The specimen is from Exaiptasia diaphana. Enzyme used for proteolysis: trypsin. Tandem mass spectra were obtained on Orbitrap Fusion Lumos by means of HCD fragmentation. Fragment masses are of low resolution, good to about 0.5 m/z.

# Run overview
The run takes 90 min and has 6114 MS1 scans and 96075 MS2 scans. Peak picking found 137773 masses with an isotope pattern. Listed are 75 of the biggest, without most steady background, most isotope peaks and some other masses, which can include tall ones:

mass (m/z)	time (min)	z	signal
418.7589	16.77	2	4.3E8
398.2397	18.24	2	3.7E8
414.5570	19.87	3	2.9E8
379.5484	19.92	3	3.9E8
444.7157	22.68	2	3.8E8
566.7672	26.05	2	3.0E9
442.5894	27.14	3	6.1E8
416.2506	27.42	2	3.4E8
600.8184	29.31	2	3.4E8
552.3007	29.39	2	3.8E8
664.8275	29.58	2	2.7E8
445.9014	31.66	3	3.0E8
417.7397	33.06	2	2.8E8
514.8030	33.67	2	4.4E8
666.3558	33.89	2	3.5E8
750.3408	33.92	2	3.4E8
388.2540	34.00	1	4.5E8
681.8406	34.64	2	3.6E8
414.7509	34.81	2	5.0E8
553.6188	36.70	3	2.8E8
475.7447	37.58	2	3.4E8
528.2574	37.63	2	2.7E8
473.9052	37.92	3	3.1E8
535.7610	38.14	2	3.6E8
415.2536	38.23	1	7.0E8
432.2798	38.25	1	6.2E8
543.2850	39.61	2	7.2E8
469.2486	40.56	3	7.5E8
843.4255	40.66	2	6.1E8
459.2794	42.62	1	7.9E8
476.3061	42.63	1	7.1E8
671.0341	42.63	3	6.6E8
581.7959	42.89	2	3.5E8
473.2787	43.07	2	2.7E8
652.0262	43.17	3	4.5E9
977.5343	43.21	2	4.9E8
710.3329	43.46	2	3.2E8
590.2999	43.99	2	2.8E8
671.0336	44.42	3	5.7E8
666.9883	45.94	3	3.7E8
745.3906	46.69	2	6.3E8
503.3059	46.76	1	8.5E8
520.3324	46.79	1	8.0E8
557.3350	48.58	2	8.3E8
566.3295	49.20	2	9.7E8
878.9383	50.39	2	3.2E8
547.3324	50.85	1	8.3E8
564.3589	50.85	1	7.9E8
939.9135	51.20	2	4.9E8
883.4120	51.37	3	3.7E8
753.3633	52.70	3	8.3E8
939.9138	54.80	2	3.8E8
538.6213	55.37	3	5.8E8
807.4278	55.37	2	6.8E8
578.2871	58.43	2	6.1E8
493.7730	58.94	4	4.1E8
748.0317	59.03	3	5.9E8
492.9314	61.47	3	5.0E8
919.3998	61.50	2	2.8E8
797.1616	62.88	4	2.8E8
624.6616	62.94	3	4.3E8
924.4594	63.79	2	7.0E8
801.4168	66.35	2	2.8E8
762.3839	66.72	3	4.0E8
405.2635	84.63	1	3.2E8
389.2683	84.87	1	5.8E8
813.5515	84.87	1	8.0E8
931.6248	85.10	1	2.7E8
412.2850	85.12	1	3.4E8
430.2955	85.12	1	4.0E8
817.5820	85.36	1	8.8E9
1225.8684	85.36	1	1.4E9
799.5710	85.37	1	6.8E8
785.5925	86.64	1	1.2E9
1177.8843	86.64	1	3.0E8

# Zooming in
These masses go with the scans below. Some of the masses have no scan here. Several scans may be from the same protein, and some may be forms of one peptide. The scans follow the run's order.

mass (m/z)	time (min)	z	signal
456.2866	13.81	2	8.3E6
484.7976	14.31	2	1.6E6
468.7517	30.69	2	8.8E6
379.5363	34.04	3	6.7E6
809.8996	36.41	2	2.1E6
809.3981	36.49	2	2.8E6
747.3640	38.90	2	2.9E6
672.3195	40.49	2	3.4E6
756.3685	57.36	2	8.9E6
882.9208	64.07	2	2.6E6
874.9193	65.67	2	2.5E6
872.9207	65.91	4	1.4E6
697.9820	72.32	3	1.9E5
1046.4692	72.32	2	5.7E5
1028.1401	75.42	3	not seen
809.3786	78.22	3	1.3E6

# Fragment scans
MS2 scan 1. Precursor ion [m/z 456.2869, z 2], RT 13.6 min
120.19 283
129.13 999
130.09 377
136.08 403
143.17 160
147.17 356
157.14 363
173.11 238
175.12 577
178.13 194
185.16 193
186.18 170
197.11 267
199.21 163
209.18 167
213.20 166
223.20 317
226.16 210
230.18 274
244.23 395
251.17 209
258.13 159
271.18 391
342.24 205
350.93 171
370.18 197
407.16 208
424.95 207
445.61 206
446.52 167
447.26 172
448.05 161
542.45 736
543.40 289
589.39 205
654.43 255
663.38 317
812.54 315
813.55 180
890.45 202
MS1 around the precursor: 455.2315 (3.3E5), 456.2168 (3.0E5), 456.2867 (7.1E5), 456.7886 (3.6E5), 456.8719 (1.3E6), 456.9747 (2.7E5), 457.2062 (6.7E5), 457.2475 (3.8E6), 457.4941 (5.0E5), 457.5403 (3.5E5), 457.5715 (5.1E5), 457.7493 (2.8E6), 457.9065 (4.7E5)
Call: VGNVPGIKK (confidence 99%)
Marked peaks: [(129.13, "a2"), (147.17, "y1"), (157.14, "b2"), (223.20, "y4^2"), (258.13, "y2-NH3"), (271.18, "b3"), (342.24, "a4"), (370.18, "b4"), (447.26, "prec-H2O^2"), (542.45, "y5"), (543.40, "y5 iso1"), (812.54, "y8"), (813.55, "y8 iso1")]

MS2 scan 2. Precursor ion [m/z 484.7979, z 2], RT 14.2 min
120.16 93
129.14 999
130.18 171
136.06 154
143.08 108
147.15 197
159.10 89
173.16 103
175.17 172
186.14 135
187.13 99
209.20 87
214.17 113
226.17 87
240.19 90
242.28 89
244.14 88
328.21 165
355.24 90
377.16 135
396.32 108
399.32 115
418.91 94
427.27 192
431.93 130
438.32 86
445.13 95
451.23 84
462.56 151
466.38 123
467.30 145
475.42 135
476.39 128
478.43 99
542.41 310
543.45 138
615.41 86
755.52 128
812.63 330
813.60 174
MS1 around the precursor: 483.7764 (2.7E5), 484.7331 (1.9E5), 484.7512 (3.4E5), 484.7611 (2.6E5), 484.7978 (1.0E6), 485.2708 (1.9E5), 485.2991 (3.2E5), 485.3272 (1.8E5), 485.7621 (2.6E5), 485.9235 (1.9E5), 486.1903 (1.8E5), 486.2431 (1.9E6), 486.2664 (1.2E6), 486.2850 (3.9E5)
Relative to scan 1, the neutral mass is about 57.02 Da heavier. Recurring here: scan 1's y1, y5 and y8. Shifted by that mass: scan 1's b2 to 214.17, b3 to 328.21, b4 to 427.27.
Call: [Carbamidomethyl]-VGNVPGIKK (confidence 85%)
Marked peaks: [(129.14, "a1"), (147.15, "y1"), (186.14, "a2"), (214.17, "b2"), (328.21, "b3"), (399.32, "a4"), (427.27, "b4"), (542.41, "y5"), (543.45, "y5 iso1"), (755.52, "y7"), (812.63, "y8"), (813.60, "y8 iso1")]

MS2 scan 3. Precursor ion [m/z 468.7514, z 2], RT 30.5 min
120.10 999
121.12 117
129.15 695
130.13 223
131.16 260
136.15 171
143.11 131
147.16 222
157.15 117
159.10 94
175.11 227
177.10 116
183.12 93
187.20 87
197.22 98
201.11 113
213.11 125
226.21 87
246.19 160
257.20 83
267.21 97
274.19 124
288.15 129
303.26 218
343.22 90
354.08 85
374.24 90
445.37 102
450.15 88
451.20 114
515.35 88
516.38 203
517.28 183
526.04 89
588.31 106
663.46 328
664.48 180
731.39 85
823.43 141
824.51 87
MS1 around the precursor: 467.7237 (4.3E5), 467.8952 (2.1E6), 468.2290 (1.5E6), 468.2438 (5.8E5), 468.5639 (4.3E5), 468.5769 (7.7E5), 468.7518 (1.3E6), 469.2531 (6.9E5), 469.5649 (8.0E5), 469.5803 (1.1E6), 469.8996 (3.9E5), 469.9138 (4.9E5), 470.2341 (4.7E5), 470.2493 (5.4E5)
Call: LC[Carbamidomethyl]FAAAGVK (confidence 99%)
Marked peaks: [(120.10, "imm F"), (129.15, "y1-H2O"), (147.16, "y1"), (246.19, "y2 or a2"), (274.19, "b2"), (303.26, "y3"), (374.24, "y4"), (445.37, "y5"), (516.38, "y6"), (663.46, "y7"), (664.48, "y7 iso1"), (823.43, "y8"), (824.51, "y8 iso1")]

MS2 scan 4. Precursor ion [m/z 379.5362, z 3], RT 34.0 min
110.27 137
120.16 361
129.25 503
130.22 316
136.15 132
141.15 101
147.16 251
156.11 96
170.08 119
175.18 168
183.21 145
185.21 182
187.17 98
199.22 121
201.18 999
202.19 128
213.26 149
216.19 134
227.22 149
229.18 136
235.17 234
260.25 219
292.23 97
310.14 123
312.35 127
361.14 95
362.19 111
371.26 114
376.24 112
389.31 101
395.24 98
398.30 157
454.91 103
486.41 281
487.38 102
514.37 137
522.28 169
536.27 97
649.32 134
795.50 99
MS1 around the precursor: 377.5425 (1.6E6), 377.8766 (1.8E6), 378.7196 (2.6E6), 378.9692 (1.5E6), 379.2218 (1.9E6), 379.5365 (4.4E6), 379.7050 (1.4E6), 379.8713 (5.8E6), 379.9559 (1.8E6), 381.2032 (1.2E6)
Call: DLLGDHPELK (confidence 99%)
Marked peaks: [(110.27, "imm H"), (129.25, "y1-H2O"), (147.16, "y1"), (201.18, "a2"), (229.18, "b2"), (260.25, "y2"), (312.35, "y5^2"), (371.26, "y3-H2O or a4"), (389.31, "y3"), (398.30, "y7^2"), (454.91, "y8^2"), (486.41, "y4"), (487.38, "y4 iso1"), (514.37, "b5"), (795.50, "y7")]

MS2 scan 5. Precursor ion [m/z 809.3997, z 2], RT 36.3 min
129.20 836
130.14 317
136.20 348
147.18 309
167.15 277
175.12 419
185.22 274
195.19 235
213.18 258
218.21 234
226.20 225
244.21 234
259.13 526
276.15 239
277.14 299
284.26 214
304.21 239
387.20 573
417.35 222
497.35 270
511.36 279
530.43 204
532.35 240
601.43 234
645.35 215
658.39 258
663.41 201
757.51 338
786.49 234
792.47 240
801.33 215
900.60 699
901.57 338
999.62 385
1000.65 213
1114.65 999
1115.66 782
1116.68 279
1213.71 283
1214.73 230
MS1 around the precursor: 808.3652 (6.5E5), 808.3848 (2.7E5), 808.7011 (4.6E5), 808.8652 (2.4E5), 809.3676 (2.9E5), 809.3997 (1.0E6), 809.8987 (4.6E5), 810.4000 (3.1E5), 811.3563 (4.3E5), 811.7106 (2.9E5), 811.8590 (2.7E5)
Call: EM[Oxidation]QVDVNQQLIER (confidence 99%)
Marked peaks: [(175.12, "y1"), (259.13, "b2-H2O"), (277.14, "b2"), (304.21, "y2"), (387.20, "b3-H2O"), (417.35, "y3"), (530.43, "y4"), (658.39, "y5"), (786.49, "y6"), (900.60, "y7"), (901.57, "y7 iso1"), (999.62, "y8"), (1000.65, "y8 iso1"), (1114.65, "y9"), (1115.66, "y9 iso1"), (1213.71, "y10"), (1214.73, "y10 iso1")]

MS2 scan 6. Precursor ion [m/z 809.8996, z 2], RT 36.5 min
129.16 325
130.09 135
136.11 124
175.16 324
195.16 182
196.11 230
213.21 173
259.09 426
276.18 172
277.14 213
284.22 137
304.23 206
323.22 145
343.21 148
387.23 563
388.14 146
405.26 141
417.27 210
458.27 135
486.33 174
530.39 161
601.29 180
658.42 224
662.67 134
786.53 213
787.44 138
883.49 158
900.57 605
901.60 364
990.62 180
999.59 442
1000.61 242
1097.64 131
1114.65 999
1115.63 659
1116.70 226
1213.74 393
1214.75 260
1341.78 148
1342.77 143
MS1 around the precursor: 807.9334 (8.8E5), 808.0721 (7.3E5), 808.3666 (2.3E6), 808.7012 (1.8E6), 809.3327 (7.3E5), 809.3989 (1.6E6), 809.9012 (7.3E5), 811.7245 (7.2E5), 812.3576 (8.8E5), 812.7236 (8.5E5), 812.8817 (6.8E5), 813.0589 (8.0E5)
Call: EM[Oxidation]QVDVNQQLIER via the M+1 peak (confidence 99%)
Marked peaks: [(175.16, "y1"), (259.09, "b2-H2O"), (277.14, "b2"), (304.23, "y2"), (387.23, "b3-H2O"), (405.26, "b3"), (417.27, "y3"), (486.33, "b4-H2O"), (530.39, "y4"), (601.29, "b5-H2O"), (658.42, "y5"), (786.53, "y6"), (787.44, "y6 iso1"), (883.49, "y7-NH3"), (900.57, "y7"), (901.60, "y7 iso1"), (999.59, "y8"), (1000.61, "y8 iso1"), (1097.64, "y9-NH3"), (1114.65, "y9"), (1115.63, "y9 iso1"), (1213.74, "y10"), (1214.75, "y10 iso1"), (1341.78, "y11"), (1342.77, "y11 iso1")]

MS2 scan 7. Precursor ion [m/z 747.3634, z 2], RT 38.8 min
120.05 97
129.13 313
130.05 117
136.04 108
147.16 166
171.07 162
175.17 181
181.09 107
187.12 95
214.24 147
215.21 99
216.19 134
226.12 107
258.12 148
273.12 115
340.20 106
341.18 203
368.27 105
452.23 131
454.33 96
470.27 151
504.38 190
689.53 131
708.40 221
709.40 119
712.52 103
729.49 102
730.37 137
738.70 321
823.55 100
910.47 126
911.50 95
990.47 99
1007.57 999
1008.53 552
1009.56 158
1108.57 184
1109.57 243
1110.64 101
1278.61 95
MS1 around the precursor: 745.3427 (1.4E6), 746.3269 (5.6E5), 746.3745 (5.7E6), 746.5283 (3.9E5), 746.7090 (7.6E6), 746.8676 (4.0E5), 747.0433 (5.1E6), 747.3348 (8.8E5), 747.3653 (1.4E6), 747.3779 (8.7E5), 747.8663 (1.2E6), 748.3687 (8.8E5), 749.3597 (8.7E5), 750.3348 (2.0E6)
Call: QSGLTPSDSFEVAR (confidence 99%)
Marked peaks: [(120.05, "imm F"), (175.17, "y1"), (216.19, "b2"), (273.12, "b3"), (368.27, "b4-H2O"), (470.27, "b5-NH3"), (504.38, "y9^2"), (708.40, "y6"), (709.40, "y6 iso1"), (738.70, "prec-H2O^2"), (823.55, "y7"), (910.47, "y8"), (990.47, "y9-NH3"), (1007.57, "y9"), (1008.53, "y9 iso1"), (1108.57, "y10"), (1278.61, "y12")]

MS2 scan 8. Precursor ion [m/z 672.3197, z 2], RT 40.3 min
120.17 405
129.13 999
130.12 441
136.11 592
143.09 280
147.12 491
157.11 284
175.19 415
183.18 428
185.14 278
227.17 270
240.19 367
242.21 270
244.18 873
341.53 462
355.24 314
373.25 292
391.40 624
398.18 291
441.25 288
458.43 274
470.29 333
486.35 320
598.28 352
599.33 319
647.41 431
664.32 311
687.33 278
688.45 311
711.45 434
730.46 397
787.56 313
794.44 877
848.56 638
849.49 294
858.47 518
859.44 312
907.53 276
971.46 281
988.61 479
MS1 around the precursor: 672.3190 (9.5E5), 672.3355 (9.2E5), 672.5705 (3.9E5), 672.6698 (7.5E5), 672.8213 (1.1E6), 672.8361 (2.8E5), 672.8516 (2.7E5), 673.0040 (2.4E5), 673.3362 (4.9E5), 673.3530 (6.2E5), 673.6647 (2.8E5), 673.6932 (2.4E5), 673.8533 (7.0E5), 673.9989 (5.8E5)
Call: VGSEIFLEM[Oxidation]M[Oxidation]R (confidence 99%)
Marked peaks: [(120.17, "imm F"), (129.13, "a2"), (157.11, "b2"), (175.19, "y1"), (227.17, "b3-NH3"), (244.18, "b3"), (355.24, "b4-H2O"), (373.25, "b4"), (486.35, "b5"), (598.28, "y4"), (711.45, "y5"), (858.47, "y6"), (859.44, "y6 iso1"), (971.46, "y7")]

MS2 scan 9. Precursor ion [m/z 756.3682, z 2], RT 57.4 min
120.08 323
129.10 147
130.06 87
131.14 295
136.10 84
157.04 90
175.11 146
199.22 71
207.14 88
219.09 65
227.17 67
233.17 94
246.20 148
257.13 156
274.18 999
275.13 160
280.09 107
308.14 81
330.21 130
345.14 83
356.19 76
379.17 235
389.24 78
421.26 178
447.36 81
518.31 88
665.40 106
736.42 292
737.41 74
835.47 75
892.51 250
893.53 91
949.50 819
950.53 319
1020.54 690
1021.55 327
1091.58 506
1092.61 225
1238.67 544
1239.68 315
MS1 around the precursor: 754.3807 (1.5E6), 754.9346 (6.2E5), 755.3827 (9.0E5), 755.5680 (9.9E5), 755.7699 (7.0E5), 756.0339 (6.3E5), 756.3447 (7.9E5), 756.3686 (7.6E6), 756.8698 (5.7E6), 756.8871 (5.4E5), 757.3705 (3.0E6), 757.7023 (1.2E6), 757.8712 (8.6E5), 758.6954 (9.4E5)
Call: LC[Carbamidomethyl]FAAGGVAFEDVR (confidence 99%)
Marked peaks: [(120.08, "imm F"), (175.11, "y1"), (246.20, "a2"), (257.13, "y2-NH3 or b2-NH3"), (274.18, "b2 or y2"), (389.24, "y3"), (421.26, "b3"), (518.31, "y4"), (665.40, "y5"), (736.42, "y6"), (737.41, "y6 iso1"), (835.47, "y7"), (892.51, "y8"), (893.53, "y8 iso1"), (949.50, "y9"), (950.53, "y9 iso1"), (1020.54, "y10"), (1021.55, "y10 iso1"), (1091.58, "y11"), (1092.61, "y11 iso1"), (1238.67, "y12"), (1239.68, "y12 iso1")]

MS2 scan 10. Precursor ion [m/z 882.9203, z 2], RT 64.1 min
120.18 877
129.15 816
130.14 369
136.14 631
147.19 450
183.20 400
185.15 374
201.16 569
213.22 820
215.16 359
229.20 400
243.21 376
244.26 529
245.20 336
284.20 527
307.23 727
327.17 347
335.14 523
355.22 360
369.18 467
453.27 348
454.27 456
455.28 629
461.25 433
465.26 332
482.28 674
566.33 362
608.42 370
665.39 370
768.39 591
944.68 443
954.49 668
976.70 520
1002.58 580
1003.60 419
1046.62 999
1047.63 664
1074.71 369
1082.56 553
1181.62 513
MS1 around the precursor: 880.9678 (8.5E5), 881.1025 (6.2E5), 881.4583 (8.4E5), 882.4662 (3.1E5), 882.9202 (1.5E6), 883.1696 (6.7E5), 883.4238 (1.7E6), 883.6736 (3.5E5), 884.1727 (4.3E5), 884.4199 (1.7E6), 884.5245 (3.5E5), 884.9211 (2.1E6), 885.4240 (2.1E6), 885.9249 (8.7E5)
Call: [Acetyl]-AVANGEVQWC[Carbamidomethyl]FSQVK (confidence 99%)
Marked peaks: [(120.18, "imm F"), (129.15, "y1-H2O"), (147.19, "y1"), (185.15, "a2"), (213.22, "b2"), (284.20, "b3"), (455.28, "b5"), (461.25, "y4"), (566.33, "b6-H2O"), (608.42, "y5"), (665.39, "b7-H2O"), (768.39, "y6"), (954.49, "y7"), (1082.56, "y8"), (1181.62, "y9")]

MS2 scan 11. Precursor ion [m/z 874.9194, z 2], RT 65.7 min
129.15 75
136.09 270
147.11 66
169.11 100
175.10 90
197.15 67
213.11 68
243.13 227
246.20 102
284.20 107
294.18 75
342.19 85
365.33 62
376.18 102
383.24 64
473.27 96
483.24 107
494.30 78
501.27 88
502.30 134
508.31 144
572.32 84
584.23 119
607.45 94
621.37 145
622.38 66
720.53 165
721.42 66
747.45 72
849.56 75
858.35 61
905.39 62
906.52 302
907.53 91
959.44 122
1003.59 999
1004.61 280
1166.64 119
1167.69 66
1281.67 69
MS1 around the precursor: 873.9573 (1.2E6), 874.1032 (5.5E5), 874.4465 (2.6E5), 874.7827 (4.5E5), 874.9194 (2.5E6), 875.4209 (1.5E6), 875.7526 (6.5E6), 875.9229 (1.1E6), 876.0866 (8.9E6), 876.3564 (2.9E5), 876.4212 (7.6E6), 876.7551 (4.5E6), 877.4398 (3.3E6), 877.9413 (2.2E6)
Call: [Acetyl]-AEVDSNEQQVLEAFK (confidence 90%)
Marked peaks: [(129.15, "y1-H2O"), (147.11, "y1"), (243.13, "b2"), (294.18, "y2"), (342.19, "b3"), (365.33, "y3"), (494.30, "y4"), (607.45, "y5")]

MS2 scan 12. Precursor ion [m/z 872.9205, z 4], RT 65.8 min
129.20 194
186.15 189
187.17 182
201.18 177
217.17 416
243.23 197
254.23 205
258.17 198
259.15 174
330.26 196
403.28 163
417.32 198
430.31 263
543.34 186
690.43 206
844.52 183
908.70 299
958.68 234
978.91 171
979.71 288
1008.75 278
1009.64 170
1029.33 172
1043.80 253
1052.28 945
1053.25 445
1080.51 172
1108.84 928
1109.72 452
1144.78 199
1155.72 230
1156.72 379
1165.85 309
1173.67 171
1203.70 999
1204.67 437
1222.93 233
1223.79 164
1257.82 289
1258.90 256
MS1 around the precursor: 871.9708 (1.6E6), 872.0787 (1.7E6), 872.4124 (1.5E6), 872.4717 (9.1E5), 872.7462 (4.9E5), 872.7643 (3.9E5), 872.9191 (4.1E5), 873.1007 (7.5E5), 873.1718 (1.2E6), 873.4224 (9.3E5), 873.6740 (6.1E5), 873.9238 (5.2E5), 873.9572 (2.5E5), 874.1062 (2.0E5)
Call: GTIEEEVSEADIISTVEFNHDGELLATGDKGGR (confidence 90%)
Marked peaks: [(201.18, "b4^2"), (254.23, "b3-H2O"), (417.32, "y4"), (690.43, "y7"), (908.70, "y17^2"), (1008.75, "y19^2"), (1052.28, "y20^2"), (1108.84, "y21^2"), (1144.78, "y32^3"), (1173.67, "y12"), (1222.93, "y23^2")]

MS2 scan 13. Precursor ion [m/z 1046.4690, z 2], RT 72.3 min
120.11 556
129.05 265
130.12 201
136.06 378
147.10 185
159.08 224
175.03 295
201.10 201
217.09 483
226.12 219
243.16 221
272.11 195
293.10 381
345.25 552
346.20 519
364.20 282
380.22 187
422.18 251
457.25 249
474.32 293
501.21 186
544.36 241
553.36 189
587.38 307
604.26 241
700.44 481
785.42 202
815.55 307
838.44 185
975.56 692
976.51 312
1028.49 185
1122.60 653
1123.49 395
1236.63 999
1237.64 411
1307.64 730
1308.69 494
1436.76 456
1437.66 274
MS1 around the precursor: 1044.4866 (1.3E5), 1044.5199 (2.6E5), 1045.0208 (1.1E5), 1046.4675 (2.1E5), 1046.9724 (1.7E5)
Call: FSEYEEANFC[Carbamidomethyl]DLIEGLR (confidence 99%)
Marked peaks: [(136.06, "imm Y"), (175.03, "y1"), (217.09, "b2-H2O"), (345.25, "y3"), (364.20, "b3"), (457.25, "y4-NH3"), (474.32, "y4"), (587.38, "y5"), (700.44, "y6"), (785.42, "b6"), (815.55, "y7"), (838.44, "b7-H2O"), (975.56, "y8"), (976.51, "y8 iso1"), (1122.60, "y9"), (1123.49, "y9 iso1"), (1236.63, "y10"), (1237.64, "y10 iso1"), (1307.64, "y11"), (1308.69, "y11 iso1"), (1436.76, "y12"), (1437.66, "y12 iso1")]

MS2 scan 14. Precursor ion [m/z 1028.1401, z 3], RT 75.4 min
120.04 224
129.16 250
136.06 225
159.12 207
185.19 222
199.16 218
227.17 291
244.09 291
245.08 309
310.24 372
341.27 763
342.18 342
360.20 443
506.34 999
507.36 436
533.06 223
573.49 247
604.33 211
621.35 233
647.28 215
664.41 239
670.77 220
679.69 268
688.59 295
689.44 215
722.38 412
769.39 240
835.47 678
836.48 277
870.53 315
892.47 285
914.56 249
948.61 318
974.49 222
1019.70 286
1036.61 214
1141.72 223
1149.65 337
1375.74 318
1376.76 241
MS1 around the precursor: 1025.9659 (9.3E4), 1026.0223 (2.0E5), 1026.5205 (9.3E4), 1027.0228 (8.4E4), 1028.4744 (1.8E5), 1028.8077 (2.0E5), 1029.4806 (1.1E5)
Call: WYENAIDVIDEDEDPENSLLTDPVYK (confidence 90%)
Marked peaks: [(129.16, "y1-H2O"), (136.06, "imm Y"), (159.12, "imm W"), (310.24, "y2"), (506.34, "y4"), (507.36, "y4 iso1"), (604.33, "y5-NH3"), (621.35, "y5"), (647.28, "b5-NH3"), (664.41, "b5"), (688.59, "y12^2"), (722.38, "y6"), (835.47, "y7"), (836.48, "y7 iso1"), (892.47, "b7"), (948.61, "y8"), (974.49, "b8-NH3"), (1149.65, "y10"), (1375.74, "y12"), (1376.76, "y12 iso1")]

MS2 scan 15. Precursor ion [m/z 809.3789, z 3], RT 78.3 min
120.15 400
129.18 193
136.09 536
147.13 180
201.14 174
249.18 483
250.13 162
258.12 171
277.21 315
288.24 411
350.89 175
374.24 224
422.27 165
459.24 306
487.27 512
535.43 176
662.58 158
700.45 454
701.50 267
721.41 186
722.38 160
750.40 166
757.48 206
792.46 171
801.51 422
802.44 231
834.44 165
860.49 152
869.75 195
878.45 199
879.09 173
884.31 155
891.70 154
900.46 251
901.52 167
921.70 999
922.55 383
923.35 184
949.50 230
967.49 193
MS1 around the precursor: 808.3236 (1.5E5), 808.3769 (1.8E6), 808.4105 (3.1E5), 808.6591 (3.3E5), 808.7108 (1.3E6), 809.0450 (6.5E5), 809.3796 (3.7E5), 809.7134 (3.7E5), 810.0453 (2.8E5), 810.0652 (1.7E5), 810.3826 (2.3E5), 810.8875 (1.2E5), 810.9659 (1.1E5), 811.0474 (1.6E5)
Call: unassigned

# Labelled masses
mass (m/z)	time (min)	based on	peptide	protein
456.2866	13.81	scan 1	VGNVPGIKK	glutathione transferase (A0A913XBA4)
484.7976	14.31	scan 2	[Carbamidomethyl]-VGNVPGIKK	glutathione transferase (A0A913XBA4)
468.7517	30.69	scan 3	LC[Carbamidomethyl]FAAAGVK	a variant or close relative of glutathione transferase (A0A913XBA4)
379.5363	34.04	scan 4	DLLGDHPELK	glutathione transferase (A0A913XBA4)
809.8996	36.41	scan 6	EM[Oxidation]QVDVNQQLIER via the M+1 peak	Uncharacterized protein (A0A913Y5D4)
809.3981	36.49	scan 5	EM[Oxidation]QVDVNQQLIER	Uncharacterized protein (A0A913Y5D4)
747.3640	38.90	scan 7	QSGLTPSDSFEVAR	glutathione transferase (A0A913XBA4)
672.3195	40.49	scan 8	VGSEIFLEM[Oxidation]M[Oxidation]R	Uncharacterized protein (A0A913Y5D4)
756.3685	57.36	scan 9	LC[Carbamidomethyl]FAAGGVAFEDVR	glutathione transferase (A0A913XBA4)
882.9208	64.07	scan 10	[Acetyl]-AVANGEVQWC[Carbamidomethyl]FSQVK	Serine/threonine-protein phosphatase 2A 55 kDa regulatory subunit B (A0A913X7X2)
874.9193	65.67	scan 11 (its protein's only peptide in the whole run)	[Acetyl]-AEVDSNEQQVLEAFK	Cupin-like domain-containing protein (A0A913XWP5) (rests on one peptide)
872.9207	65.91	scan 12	GTIEEEVSEADIISTVEFNHDGELLATGDKGGR	Serine/threonine-protein phosphatase 2A 55 kDa regulatory subunit B (A0A913X7X2)
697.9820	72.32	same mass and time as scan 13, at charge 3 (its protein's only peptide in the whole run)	FSEYEEANFC[Carbamidomethyl]DLIEGLR	Uncharacterized protein (A0A913YEU5) (rests on one peptide)
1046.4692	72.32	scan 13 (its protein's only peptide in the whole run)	FSEYEEANFC[Carbamidomethyl]DLIEGLR	Uncharacterized protein (A0A913YEU5) (rests on one peptide)
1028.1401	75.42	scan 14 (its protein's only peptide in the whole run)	WYENAIDVIDEDEDPENSLLTDPVYK	Alpha-type protein kinase domain-containing protein (A0A913YW37) (rests on one peptide)
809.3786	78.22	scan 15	unknown	-

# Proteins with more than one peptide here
- Scans 1, 2, 3, 4, 7 and 9: 5 peptides of glutathione transferase (A0A913XBA4) or of its close relatives.
- Scans 5, 6 and 8: 2 peptides of Uncharacterized protein (A0A913Y5D4). These scans cover residues 141-164 of its 180 residues.
- Scans 10 and 12: 2 peptides of Serine/threonine-protein phosphatase 2A 55 kDa regulatory subunit B (A0A913X7X2). These scans cover residues 2-49 of its 445 residues.